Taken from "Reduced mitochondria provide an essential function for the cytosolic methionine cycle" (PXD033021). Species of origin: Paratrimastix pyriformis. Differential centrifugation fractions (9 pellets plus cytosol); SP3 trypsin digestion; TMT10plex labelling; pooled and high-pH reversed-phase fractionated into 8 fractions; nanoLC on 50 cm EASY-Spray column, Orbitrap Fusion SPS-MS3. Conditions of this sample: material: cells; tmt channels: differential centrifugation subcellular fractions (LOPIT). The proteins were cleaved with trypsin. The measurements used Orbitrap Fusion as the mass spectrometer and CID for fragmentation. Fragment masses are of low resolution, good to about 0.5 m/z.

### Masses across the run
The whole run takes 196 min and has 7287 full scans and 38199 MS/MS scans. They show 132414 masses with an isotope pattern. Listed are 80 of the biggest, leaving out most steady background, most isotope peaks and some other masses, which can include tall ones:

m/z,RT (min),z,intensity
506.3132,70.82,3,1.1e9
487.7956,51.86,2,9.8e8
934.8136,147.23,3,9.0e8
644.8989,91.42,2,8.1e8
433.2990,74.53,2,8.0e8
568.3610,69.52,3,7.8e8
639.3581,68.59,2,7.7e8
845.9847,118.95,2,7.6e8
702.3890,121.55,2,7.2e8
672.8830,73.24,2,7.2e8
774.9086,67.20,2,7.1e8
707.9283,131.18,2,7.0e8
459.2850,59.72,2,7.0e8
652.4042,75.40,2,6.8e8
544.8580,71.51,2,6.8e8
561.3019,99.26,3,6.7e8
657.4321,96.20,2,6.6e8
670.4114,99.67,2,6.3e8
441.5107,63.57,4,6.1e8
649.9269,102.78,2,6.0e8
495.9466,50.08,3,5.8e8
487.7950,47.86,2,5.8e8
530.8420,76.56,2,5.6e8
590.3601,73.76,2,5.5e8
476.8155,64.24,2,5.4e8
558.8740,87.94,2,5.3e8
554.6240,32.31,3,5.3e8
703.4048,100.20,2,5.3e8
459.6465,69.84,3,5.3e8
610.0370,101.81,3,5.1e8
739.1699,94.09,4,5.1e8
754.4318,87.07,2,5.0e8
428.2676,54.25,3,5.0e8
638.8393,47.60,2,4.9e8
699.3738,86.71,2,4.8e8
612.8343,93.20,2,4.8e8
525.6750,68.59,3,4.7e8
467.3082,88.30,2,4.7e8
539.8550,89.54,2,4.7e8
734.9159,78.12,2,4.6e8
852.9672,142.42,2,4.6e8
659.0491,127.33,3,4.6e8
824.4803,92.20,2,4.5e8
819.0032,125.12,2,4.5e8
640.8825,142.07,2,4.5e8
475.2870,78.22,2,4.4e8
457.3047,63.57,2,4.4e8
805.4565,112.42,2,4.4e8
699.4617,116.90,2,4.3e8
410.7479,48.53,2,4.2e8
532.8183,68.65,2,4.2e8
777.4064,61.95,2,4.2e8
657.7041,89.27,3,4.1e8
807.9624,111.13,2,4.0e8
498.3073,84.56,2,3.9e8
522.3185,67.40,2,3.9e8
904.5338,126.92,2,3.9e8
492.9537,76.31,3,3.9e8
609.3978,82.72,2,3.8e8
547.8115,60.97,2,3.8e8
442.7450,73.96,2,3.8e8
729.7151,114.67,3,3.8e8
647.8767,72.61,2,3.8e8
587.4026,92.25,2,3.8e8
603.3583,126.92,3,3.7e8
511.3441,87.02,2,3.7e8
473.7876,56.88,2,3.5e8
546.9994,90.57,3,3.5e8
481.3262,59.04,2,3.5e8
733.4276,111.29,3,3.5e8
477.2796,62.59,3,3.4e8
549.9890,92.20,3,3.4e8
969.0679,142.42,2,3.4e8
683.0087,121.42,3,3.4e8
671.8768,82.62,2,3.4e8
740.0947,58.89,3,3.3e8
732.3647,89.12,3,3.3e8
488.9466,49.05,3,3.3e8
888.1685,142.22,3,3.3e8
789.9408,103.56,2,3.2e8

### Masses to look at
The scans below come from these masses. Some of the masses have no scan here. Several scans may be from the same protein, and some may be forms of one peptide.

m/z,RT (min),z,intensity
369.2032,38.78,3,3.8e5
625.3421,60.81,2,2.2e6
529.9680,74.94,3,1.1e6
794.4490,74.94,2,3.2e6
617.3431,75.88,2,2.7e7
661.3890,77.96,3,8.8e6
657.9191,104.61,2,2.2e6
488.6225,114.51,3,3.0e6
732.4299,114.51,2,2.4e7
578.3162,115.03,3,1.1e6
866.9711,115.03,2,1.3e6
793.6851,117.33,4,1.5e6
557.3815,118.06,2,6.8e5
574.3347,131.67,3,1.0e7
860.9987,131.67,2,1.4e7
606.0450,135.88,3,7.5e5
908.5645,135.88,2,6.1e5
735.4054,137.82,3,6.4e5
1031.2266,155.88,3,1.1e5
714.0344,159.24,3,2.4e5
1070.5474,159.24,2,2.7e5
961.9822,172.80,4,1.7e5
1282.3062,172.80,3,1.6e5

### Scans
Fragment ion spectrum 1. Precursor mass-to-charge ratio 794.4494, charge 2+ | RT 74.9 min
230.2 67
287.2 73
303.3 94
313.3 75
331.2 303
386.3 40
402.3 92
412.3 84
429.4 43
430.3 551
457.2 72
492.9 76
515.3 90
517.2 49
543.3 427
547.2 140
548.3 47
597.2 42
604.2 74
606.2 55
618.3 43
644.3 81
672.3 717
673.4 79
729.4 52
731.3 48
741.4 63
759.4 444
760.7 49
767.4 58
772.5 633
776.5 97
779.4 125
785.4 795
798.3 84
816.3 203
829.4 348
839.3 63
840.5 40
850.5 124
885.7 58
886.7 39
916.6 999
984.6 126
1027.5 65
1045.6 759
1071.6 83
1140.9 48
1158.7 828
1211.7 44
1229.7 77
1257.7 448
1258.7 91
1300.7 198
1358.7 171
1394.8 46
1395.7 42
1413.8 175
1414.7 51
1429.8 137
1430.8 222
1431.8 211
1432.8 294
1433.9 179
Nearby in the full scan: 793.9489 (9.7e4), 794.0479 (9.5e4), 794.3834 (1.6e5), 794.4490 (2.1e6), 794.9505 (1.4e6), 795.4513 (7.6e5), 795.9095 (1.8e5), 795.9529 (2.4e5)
What each peak is: {"916.6": "y10", "1158.7": "y12", "785.4": "parent-H2O^2", "1045.6": "y11", "672.3": "b4", "772.5": "y8", "430.3": "y4 or b2", "1257.7": "y13", "759.4": "b5", "543.3": "b3", "829.4": "y9", "331.2": "b1", "816.3": "b6", "1300.7": "b12", "1413.8": "b13", "984.6": "b8", "303.3": "a1", "402.3": "a2", "1258.7": "y13 iso1", "515.3": "a3", "798.3": "b6-H2O", "412.3": "b2-H2O or y4-H2O", "1071.6": "b9", "644.3": "a4", "673.4": "b4 iso1", "1229.7": "b11", "1027.5": "y11-H2O", "741.4": "b5-H2O", "1414.7": "b13 iso1", "517.2": "y5", "1211.7": "b11-H2O"}
Interpretation: [TMT6plex]-TVIESGPASSAALR - confident
Protein: Leucine-rich repeat-containing protein 16 (PAPYR_6474, A0ABQ8UF81)

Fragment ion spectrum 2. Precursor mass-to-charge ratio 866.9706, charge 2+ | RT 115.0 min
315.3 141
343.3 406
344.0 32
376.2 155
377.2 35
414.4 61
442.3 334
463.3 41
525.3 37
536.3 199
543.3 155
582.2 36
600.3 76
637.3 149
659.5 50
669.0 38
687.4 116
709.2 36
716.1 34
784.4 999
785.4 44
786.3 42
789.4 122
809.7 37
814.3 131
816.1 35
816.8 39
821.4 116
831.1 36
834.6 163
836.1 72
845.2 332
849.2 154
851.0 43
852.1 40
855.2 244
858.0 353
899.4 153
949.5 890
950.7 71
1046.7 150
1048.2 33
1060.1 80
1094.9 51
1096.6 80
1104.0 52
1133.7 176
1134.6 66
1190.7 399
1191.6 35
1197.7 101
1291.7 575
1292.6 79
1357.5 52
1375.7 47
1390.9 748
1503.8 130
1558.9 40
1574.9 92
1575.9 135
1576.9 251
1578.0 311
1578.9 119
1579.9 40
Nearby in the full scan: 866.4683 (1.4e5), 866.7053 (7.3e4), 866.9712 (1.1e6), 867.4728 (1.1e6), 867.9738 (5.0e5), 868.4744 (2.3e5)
What each peak is: {"784.4": "y4", "949.5": "b7", "1390.9": "y10", "1291.7": "y9", "343.3": "b1", "1190.7": "y8", "858.0": "parent-H2O^2", "442.3": "b2", "536.3": "y2", "1133.7": "y7", "834.6": "b6", "376.2": "y1", "543.3": "b3", "899.4": "y5", "1046.7": "y6", "637.3": "y3", "315.3": "a1", "687.4": "b5", "1197.7": "b9", "1096.6": "b8", "1292.6": "y9 iso1", "600.3": "b4", "1134.6": "y7 iso1", "414.4": "a2", "1357.5": "b10", "659.5": "a5", "785.4": "y4 iso1", "525.3": "b3-H2O", "582.2": "b4-H2O", "377.2": "y1 iso1", "1191.6": "y8 iso1"}
Interpretation: [TMT6plex]-IVTGSFDFTC[Carbamidomethyl]K[TMT6plex] - confident
Protein: Dynein assembly factor with WDR repeat domains 1 (PAPYR_5418, A0ABQ8UNJ3)

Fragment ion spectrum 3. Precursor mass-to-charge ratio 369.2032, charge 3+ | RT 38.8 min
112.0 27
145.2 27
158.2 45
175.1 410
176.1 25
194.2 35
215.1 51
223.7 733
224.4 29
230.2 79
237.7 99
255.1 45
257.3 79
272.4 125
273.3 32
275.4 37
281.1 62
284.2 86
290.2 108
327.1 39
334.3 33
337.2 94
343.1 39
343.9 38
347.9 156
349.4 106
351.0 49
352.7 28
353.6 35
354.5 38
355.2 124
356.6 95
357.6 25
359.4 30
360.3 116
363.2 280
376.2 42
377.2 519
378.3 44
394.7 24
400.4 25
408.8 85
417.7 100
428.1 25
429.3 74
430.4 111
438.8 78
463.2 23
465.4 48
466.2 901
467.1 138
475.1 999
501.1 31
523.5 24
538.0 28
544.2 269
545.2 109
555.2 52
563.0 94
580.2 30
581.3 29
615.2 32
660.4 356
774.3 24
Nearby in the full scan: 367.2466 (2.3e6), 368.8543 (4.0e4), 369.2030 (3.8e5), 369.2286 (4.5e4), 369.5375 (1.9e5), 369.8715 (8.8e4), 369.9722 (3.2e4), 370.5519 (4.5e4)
What each peak is: {"466.2": "b6^2", "223.7": "y3^2", "377.2": "b1", "175.1": "y1", "660.4": "b4", "363.2": "parent-H2O^3", "272.4": "y4-H2O^2", "290.2": "y2", "237.7": "b2^2 or y6-H2O^3", "408.8": "b5^2", "281.1": "y4^2", "378.3": "b1 iso1"}
Interpretation: [TMT6plex]-FPADRDR - leaning
Protein: Bardet-Biedl syndrome 7 protein (PAPYR_61, A0ABQ8UZR5), if the peptide is right

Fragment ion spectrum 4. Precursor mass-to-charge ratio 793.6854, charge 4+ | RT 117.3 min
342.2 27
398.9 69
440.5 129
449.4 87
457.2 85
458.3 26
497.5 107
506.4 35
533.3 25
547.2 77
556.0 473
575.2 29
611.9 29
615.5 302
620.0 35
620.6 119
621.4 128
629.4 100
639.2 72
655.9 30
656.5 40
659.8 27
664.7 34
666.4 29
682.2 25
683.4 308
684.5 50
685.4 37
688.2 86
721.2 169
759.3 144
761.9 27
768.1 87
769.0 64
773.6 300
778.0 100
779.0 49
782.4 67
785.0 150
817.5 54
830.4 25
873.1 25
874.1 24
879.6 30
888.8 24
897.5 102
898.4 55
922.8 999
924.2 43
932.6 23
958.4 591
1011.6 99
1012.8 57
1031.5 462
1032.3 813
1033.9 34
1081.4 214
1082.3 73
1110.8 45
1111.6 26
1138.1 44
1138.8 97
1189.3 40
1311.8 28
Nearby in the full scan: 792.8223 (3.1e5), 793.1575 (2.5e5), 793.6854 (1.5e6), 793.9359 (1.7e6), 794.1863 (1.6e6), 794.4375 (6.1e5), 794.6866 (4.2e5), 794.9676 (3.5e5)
What each peak is: {"922.8": "y16^2", "958.4": "y17^2", "556.0": "b8^2", "1031.5": "y18^2", "683.4": "b4", "615.5": "y16^3", "1081.4": "y19^2", "721.2": "y19^3", "759.3": "y20^3 or y13-H2O^2", "897.5": "b6", "629.4": "b9^2", "1011.6": "b7", "768.1": "y13^2", "449.4": "b6^2", "688.2": "y18^3", "457.2": "b2", "898.4": "b6 iso1", "817.5": "y14^2", "684.5": "b4 iso1", "1110.8": "b8", "1138.1": "y20^2", "666.4": "b4-NH3", "659.8": "y11^2", "1111.6": "b8 iso1", "458.3": "b2 iso1"}
Interpretation: [TMT6plex]-LNPELTNVM[Oxidation]APIVTDAVQIVHRPENR - confident
Protein: T-complex protein 1 subunit zeta 2 (PAPYR_10494, A0ABQ8U8P9)

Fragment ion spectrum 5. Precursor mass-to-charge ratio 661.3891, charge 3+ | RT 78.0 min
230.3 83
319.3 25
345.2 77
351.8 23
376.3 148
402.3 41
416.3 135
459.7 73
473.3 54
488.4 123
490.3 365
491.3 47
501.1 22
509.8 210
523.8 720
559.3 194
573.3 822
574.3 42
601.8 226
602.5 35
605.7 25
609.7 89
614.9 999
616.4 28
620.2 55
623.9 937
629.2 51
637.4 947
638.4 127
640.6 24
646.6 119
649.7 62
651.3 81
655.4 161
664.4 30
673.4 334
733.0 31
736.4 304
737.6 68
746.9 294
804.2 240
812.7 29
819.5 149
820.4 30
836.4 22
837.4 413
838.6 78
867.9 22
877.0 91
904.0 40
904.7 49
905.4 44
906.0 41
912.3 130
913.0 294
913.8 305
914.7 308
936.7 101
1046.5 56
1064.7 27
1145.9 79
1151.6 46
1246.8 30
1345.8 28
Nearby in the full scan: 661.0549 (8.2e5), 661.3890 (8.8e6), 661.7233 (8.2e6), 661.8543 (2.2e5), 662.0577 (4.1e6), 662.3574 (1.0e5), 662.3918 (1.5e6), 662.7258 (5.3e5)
What each peak is: {"614.9": "b8-H2O^2", "637.4": "y3", "623.9": "b8^2", "573.3": "b7^2", "523.8": "b6^2", "837.4": "y5", "490.3": "y2", "673.4": "b9^2", "736.4": "y4", "746.9": "b10^2", "804.2": "b11^2", "655.4": "parent-H2O^3", "819.5": "y11^2 or y5-H2O", "376.3": "y1", "416.3": "b3^2", "638.4": "y3 iso1", "488.4": "b5^2", "936.7": "y6", "838.6": "y5 iso1", "345.2": "b1", "1046.5": "b6", "473.3": "y2-NH3", "491.3": "y2 iso1", "1151.6": "y9", "1246.8": "b8", "664.4": "b9-H2O^2", "1345.8": "b9", "1064.7": "y8", "319.3": "y3^2", "351.8": "b2^2"}
Interpretation: [TMT6plex]-DK[TMT6plex]ESGAVTVFNK[TMT6plex] - confident
Protein: FACT complex subunit SSRP1 (PAPYR_2412, A0ABQ8UTF3)

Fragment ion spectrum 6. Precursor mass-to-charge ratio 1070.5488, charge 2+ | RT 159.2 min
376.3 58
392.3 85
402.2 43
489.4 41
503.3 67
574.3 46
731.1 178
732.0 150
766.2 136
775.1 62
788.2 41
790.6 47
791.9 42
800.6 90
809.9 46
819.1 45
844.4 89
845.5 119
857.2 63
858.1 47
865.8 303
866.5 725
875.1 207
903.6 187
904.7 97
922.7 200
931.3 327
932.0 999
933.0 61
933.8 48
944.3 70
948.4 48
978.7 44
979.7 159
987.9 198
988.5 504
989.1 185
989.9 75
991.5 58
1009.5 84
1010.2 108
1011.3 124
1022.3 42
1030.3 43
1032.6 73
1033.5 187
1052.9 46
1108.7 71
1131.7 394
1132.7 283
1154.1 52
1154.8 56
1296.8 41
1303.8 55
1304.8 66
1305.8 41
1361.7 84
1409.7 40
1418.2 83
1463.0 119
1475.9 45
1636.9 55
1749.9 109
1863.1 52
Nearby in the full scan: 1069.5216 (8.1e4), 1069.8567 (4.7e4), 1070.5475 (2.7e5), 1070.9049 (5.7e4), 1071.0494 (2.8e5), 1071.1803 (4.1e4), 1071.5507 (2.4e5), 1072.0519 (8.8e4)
What each peak is: {"1131.7": "b9", "1132.7": "b9 iso1", "903.6": "b7", "904.7": "b7 iso1", "392.3": "y3", "1009.5": "y10", "1032.6": "b8", "1108.7": "y11", "503.3": "b3", "991.5": "y10-H2O", "1303.8": "b11", "402.2": "b2"}
Interpretation: [TMT6plex]-TATAVDDEVGDGTSSIILF - fairly confident
Protein: T-complex protein 1 subunit zeta 2 (PAPYR_10494, A0ABQ8U8P9)

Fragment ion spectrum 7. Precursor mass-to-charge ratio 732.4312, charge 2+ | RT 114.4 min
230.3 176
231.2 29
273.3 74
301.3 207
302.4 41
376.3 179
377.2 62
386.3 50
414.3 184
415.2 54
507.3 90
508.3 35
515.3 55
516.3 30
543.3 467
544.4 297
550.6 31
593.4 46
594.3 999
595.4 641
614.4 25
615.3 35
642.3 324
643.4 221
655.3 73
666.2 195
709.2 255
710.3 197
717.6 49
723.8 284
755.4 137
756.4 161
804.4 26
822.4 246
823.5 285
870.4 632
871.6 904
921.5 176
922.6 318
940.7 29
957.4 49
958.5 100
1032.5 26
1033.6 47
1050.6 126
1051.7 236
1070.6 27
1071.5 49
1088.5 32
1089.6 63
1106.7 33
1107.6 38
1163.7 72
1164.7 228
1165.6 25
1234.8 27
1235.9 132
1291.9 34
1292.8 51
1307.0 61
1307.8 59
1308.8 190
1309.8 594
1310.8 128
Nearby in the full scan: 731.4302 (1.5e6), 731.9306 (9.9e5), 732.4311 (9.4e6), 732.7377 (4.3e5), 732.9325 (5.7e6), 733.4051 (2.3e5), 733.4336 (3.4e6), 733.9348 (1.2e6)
What each peak is: {"594.3": "y3", "870.4": "b6", "543.3": "b3", "642.3": "b4", "709.2": "y4", "822.4": "y5", "301.3": "b1", "414.3": "b2", "376.3": "y1", "921.5": "y6", "755.4": "b5", "1050.6": "y7", "507.3": "y2", "273.3": "a1", "377.2": "y1 iso1", "515.3": "a3", "415.2": "b2 iso1", "386.3": "a2", "1071.5": "b8-NH3", "957.4": "b7", "1033.6": "y7-NH3", "508.3": "y2 iso1", "1088.5": "b8", "1070.6": "b8-H2O", "1032.5": "y7-H2O", "804.4": "y5-H2O", "614.4": "a4"}
Interpretation: [TMT6plex]-ALEVLDSMK[TMT6plex] - confident
Protein: T-complex protein 1 subunit zeta 2 (PAPYR_10494, A0ABQ8U8P9)

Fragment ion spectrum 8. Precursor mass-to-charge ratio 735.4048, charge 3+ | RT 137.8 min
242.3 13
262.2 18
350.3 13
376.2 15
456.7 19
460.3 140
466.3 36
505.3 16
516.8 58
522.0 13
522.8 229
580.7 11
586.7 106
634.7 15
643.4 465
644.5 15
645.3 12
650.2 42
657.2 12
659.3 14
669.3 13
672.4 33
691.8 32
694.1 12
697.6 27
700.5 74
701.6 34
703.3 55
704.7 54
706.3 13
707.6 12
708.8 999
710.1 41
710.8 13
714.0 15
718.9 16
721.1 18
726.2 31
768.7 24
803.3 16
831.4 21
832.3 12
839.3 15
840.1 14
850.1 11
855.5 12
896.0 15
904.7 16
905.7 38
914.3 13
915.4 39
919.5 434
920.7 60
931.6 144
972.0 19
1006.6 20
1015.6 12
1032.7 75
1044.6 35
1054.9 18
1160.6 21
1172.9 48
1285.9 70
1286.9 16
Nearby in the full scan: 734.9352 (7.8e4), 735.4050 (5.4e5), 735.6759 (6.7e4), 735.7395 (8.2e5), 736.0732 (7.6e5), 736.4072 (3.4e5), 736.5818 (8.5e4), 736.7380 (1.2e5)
What each peak is: {"643.4": "b9^2", "919.5": "y8", "522.8": "b7^2", "931.6": "b6 or y16^2", "460.3": "y8^2", "586.7": "b8^2", "1032.7": "y9", "1285.9": "b9", "516.8": "y9^2", "1172.9": "b8", "650.2": "y5", "915.4": "b14^2", "1044.6": "b7", "672.4": "b4", "691.8": "b10^2", "831.4": "y14^2", "1160.6": "y10", "1286.9": "b9 iso1"}
Interpretation: [TMT6plex]-LLSEMQIQLPTAQM[Oxidation]LSR - confident
Protein: T-complex protein 1 subunit zeta 2 (PAPYR_10494, A0ABQ8U8P9)

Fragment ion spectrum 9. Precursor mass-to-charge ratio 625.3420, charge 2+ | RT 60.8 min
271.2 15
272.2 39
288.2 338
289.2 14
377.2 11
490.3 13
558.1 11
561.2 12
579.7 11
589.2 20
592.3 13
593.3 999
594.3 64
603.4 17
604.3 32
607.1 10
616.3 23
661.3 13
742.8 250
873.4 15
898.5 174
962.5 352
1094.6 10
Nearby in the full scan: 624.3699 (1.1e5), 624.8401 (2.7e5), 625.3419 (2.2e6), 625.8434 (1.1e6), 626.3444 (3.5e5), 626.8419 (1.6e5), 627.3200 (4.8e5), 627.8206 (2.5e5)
What each peak is: {"962.5": "b8", "288.2": "y2", "604.3": "y6", "616.3": "parent-H2O^2", "377.2": "b1"}
Interpretation: [TMT6plex]-M[Oxidation]LVGGSGDIR - confident
Protein: T-complex protein 1 subunit zeta 2 (PAPYR_10494, A0ABQ8U8P9)

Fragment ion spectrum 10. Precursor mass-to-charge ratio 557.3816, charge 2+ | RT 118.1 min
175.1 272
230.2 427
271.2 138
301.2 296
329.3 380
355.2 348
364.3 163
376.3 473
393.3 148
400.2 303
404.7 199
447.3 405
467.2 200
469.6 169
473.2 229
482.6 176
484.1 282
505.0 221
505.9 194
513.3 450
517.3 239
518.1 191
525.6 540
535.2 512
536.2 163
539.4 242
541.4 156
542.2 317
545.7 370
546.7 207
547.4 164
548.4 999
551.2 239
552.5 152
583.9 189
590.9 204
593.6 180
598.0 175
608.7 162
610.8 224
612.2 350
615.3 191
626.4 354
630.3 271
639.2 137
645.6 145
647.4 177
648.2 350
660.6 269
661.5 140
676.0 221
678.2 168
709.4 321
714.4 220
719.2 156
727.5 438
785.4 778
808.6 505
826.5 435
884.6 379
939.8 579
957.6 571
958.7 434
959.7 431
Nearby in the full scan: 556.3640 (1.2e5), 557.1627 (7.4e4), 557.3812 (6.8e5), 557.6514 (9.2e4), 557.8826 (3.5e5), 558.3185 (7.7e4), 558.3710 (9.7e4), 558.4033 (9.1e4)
What each peak is: {"548.4": "parent-H2O^2", "785.4": "y7", "513.3": "b3", "727.5": "b5", "826.5": "b6", "329.3": "b1", "626.4": "b4", "709.4": "b5-H2O", "400.2": "b2", "301.2": "a1", "175.1": "y1", "714.4": "y6", "393.3": "y7^2", "271.2": "y2-NH3"}
Interpretation: [TMT6plex]-VALLTVLR - fairly confident
Protein: Endonuclease/exonuclease/phosphatase domain-containing protein (PAPYR_3909, A0ABQ8UQ71)

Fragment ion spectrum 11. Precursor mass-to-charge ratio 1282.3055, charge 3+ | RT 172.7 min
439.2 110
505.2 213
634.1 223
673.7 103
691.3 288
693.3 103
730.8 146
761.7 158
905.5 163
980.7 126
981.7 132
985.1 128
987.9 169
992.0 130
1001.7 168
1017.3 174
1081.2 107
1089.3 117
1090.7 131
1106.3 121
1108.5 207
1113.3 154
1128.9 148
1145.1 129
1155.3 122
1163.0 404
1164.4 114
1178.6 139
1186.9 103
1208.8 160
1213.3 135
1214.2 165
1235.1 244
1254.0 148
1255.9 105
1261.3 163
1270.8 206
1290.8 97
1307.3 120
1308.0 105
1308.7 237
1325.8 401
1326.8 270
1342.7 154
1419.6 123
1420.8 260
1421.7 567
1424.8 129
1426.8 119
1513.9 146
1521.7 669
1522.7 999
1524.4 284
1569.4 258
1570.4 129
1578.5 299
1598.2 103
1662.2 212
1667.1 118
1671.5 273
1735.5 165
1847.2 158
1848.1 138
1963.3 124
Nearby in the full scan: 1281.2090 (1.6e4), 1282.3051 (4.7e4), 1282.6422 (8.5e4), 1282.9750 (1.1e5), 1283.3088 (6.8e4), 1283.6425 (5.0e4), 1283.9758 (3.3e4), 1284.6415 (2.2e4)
What each peak is: {"1521.7": "b12", "1163.0": "y19^2", "1325.8": "y9", "691.3": "y4", "1326.8": "y9 iso1", "1420.8": "b11", "1308.7": "y9-NH3", "634.1": "y3", "505.2": "y2", "1735.5": "b30^2", "905.5": "y6", "1178.6": "b9", "1213.3": "y20^2", "1090.7": "b18^2", "1424.8": "y10", "980.7": "b16^2"}
Interpretation: [TMT6plex]-GGVC[Carbamidomethyl]C[Carbamidomethyl]NSVDELTPEVLGYAGLVYEQTLGEEK[TMT6plex] - fairly confident
Protein: T-complex protein 1 subunit zeta 2 (PAPYR_10494, A0ABQ8U8P9)

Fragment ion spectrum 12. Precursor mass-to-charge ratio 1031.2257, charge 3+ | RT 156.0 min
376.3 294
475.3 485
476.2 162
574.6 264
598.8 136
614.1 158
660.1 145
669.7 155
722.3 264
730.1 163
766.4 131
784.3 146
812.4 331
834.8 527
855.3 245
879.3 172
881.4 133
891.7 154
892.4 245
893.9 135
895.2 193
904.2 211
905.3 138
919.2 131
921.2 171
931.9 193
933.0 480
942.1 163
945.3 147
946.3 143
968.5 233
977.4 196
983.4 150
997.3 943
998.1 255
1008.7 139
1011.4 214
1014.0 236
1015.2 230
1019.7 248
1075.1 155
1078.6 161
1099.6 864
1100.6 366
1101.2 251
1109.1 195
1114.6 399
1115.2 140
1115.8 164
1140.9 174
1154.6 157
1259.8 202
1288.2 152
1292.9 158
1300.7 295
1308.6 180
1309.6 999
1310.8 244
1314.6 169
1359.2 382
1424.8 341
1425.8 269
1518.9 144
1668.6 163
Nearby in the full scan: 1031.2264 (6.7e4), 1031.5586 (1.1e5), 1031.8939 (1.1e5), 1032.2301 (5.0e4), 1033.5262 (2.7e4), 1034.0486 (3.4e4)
What each peak is: {"1309.6": "b23^2 or b11", "997.3": "y16^2", "1099.6": "b9", "834.8": "y13^2", "475.3": "y2", "933.0": "b17^2", "1114.6": "y7", "1100.6": "b9 iso1", "1424.8": "b12", "812.4": "b6", "376.3": "y1", "1425.8": "b12 iso1", "574.6": "y3", "892.4": "y14^2", "1259.8": "b22^2", "1140.9": "y19^2", "476.2": "y2 iso1"}
Interpretation: [TMT6plex]-VGLDVVTGEPIDPQSGAIFDN[Deamidated]YVVK[TMT6plex] - fairly confident
Protein: T-complex protein 1 subunit zeta 2 (PAPYR_10494, A0ABQ8U8P9)

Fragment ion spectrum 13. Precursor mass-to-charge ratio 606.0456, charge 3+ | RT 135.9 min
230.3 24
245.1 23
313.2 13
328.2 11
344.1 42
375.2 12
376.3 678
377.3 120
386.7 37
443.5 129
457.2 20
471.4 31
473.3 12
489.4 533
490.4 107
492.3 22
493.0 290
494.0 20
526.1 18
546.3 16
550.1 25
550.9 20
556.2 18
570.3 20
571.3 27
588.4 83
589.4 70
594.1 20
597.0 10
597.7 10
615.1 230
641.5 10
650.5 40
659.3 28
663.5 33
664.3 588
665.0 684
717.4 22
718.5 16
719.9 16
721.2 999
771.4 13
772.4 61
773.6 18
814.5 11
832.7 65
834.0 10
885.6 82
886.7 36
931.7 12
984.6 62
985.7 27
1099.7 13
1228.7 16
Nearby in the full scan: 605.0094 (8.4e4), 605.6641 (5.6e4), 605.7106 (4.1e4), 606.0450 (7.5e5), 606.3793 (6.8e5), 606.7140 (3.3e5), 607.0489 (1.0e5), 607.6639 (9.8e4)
What each peak is: {"721.2": "b11^2", "376.3": "y1", "664.3": "b10^2", "489.4": "y2", "493.0": "b7^2", "615.1": "b9^2", "443.5": "b6^2", "377.3": "y1 iso1", "490.4": "y2 iso1", "588.4": "y3", "885.6": "b6", "984.6": "b7", "772.4": "b5", "386.7": "b5^2", "886.7": "b6 iso1", "471.4": "y2-H2O", "659.3": "b4", "985.7": "b7 iso1", "245.1": "y2^2", "717.4": "y4", "773.6": "b5 iso1", "1228.7": "b9", "546.3": "b3", "1099.7": "b8"}
Interpretation: [TMT6plex]-TSQLLLVDEVLK[TMT6plex] - confident
Protein: T-complex protein 1 subunit zeta 2 (PAPYR_10494, A0ABQ8U8P9)

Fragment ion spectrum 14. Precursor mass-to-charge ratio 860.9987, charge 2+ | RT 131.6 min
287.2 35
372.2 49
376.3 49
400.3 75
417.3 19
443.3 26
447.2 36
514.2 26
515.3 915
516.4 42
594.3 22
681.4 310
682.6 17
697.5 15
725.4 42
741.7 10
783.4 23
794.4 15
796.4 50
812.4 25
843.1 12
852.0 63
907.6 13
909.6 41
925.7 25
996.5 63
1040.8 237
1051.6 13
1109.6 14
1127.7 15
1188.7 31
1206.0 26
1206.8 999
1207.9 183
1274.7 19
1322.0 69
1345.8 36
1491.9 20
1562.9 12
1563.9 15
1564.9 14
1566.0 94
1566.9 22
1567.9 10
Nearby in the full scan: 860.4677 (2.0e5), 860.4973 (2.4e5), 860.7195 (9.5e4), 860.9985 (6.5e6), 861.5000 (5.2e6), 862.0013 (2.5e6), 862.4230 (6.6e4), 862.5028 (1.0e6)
What each peak is: {"1206.8": "y9", "515.3": "b3", "681.4": "y4", "1040.8": "b8", "1207.9": "y9 iso1", "400.3": "b2", "852.0": "parent-H2O^2", "996.5": "y7", "796.4": "y5", "372.2": "a2", "376.3": "y1", "516.4": "b3 iso1", "725.4": "b5", "909.6": "y6", "447.2": "y2", "1345.8": "b11", "287.2": "b1", "1188.7": "y9-H2O", "925.7": "b7", "812.4": "b6", "1274.7": "b10", "682.6": "y4 iso1", "1127.7": "b9"}
Interpretation: [TMT6plex]-GIDPLSLDSFAK[TMT6plex] - confident
Protein: T-complex protein 1 subunit zeta 2 (PAPYR_10494, A0ABQ8U8P9)

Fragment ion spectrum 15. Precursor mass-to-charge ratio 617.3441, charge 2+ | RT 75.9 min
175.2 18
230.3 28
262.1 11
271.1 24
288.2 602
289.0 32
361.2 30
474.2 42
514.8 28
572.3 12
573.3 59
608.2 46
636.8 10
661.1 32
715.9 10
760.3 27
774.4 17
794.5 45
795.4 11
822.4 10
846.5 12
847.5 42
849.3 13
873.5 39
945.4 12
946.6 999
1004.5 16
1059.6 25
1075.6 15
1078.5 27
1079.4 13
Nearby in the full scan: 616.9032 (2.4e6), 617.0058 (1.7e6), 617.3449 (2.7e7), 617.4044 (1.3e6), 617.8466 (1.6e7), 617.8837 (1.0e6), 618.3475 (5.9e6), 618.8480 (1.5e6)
Compared with scan 9, this peptide measures about 16.00 Da lighter. The peaks in common include that scan's y2. Shifted by that mass: scan 9's b1 to 361.2, b8 to 946.6.
What each peak is: {"946.6": "b8", "288.2": "y2", "573.3": "b3", "608.2": "parent-H2O^2", "474.2": "b2", "873.5": "y9", "361.2": "b1", "760.3": "y8", "1059.6": "b9", "271.1": "y2-NH3", "175.2": "y1", "774.4": "b6"}
Interpretation: [TMT6plex]-MLVGGSGDIR - confident
Protein: T-complex protein 1 subunit zeta 2 (PAPYR_10494, A0ABQ8U8P9)

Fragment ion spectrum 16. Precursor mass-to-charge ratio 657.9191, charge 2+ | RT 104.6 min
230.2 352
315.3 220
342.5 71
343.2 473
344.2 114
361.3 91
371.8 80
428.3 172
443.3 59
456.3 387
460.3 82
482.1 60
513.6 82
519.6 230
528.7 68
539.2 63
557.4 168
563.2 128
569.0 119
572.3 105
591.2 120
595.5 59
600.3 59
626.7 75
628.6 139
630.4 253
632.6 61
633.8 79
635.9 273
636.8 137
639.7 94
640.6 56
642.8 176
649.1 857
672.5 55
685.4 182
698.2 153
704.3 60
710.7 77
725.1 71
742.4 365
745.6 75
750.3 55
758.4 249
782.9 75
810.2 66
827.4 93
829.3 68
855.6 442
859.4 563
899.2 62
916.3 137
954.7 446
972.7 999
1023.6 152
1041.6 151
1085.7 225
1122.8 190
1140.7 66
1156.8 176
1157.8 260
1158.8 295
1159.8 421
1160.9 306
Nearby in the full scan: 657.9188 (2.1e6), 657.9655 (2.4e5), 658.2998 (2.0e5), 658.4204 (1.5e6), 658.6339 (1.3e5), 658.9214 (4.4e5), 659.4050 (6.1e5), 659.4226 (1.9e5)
What each peak is: {"972.7": "y9", "649.1": "parent-H2O^2", "859.4": "y8", "343.2": "b1", "954.7": "b7", "855.6": "b6", "456.3": "b2", "742.4": "b5", "630.4": "y6", "758.4": "y7", "685.4": "b4", "428.3": "a2", "557.4": "b3", "1023.6": "b8-H2O", "1041.6": "b8", "361.3": "y3", "460.3": "y4", "1140.7": "b9", "539.2": "b3-H2O", "443.3": "y4-NH3"}
Interpretation: [TMT6plex]-LLTQGLVSVR - confident
Protein: Leucine-rich repeat-containing protein 16 (PAPYR_6474, A0ABQ8UF81)

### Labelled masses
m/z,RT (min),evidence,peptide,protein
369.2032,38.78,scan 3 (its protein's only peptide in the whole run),[TMT6plex]-FPADRDR (uncertain),"Bardet-Biedl syndrome 7 protein (A0ABQ8UZR5), if the peptide is right (rests on one peptide)"
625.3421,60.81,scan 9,[TMT6plex]-M[Oxidation]LVGGSGDIR,T-complex protein 1 subunit zeta 2 (A0ABQ8U8P9)
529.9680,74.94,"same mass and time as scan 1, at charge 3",[TMT6plex]-TVIESGPASSAALR,Leucine-rich repeat-containing protein 16 (A0ABQ8UF81)
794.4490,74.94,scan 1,[TMT6plex]-TVIESGPASSAALR,Leucine-rich repeat-containing protein 16 (A0ABQ8UF81)
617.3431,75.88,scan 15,[TMT6plex]-MLVGGSGDIR,T-complex protein 1 subunit zeta 2 (A0ABQ8U8P9)
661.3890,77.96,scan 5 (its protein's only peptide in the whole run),[TMT6plex]-DK[TMT6plex]ESGAVTVFNK[TMT6plex],FACT complex subunit SSRP1 (A0ABQ8UTF3) (rests on one peptide)
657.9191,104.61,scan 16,[TMT6plex]-LLTQGLVSVR,Leucine-rich repeat-containing protein 16 (A0ABQ8UF81)
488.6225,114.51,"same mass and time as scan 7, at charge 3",[TMT6plex]-ALEVLDSMK[TMT6plex],T-complex protein 1 subunit zeta 2 (A0ABQ8U8P9)
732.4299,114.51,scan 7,[TMT6plex]-ALEVLDSMK[TMT6plex],T-complex protein 1 subunit zeta 2 (A0ABQ8U8P9)
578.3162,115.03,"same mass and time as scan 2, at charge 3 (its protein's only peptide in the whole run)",[TMT6plex]-IVTGSFDFTC[Carbamidomethyl]K[TMT6plex],Dynein assembly factor with WDR repeat domains 1 (A0ABQ8UNJ3) (rests on one peptide)
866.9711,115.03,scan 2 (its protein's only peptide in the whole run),[TMT6plex]-IVTGSFDFTC[Carbamidomethyl]K[TMT6plex],Dynein assembly factor with WDR repeat domains 1 (A0ABQ8UNJ3) (rests on one peptide)
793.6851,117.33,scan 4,[TMT6plex]-LNPELTNVM[Oxidation]APIVTDAVQIVHRPENR,T-complex protein 1 subunit zeta 2 (A0ABQ8U8P9)
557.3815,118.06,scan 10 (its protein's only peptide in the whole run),[TMT6plex]-VALLTVLR,Endonuclease/exonuclease/phosphatase domain-containing protein (A0ABQ8UQ71) (rests on one peptide)
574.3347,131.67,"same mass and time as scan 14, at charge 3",[TMT6plex]-GIDPLSLDSFAK[TMT6plex],T-complex protein 1 subunit zeta 2 (A0ABQ8U8P9)
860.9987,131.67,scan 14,[TMT6plex]-GIDPLSLDSFAK[TMT6plex],T-complex protein 1 subunit zeta 2 (A0ABQ8U8P9)
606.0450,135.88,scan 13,[TMT6plex]-TSQLLLVDEVLK[TMT6plex],T-complex protein 1 subunit zeta 2 (A0ABQ8U8P9)
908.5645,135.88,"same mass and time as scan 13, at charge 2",[TMT6plex]-TSQLLLVDEVLK[TMT6plex],T-complex protein 1 subunit zeta 2 (A0ABQ8U8P9)
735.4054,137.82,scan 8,[TMT6plex]-LLSEMQIQLPTAQM[Oxidation]LSR,T-complex protein 1 subunit zeta 2 (A0ABQ8U8P9)
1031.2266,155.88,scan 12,[TMT6plex]-VGLDVVTGEPIDPQSGAIFDN[Deamidated]YVVK[TMT6plex],T-complex protein 1 subunit zeta 2 (A0ABQ8U8P9)
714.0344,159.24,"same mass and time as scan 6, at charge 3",[TMT6plex]-TATAVDDEVGDGTSSIILF,T-complex protein 1 subunit zeta 2 (A0ABQ8U8P9)
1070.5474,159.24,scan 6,[TMT6plex]-TATAVDDEVGDGTSSIILF,T-complex protein 1 subunit zeta 2 (A0ABQ8U8P9)
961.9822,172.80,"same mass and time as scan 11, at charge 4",[TMT6plex]-GGVC[Carbamidomethyl]C[Carbamidomethyl]NSVDELTPEVLGYAGLVYEQTLGEEK[TMT6plex],T-complex protein 1 subunit zeta 2 (A0ABQ8U8P9)
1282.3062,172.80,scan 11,[TMT6plex]-GGVC[Carbamidomethyl]C[Carbamidomethyl]NSVDELTPEVLGYAGLVYEQTLGEEK[TMT6plex],T-complex protein 1 subunit zeta 2 (A0ABQ8U8P9)

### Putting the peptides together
- Scans 1 and 16: 2 peptides of Leucine-rich repeat-containing protein 16 (PAPYR_6474, A0ABQ8UF81). These scans cover residues 296-305 and 322-335 of its 1009 residues.
- Scans 4, 6, 7, 8, 9, 11, 12, 13, 14 and 15: 9 peptides of T-complex protein 1 subunit zeta 2 (PAPYR_10494, A0ABQ8U8P9). These scans cover residues 33-42, 50-85, 117-125, 147-172, 283-294, 316-346, 463-487 and 498-509 of its 520 residues.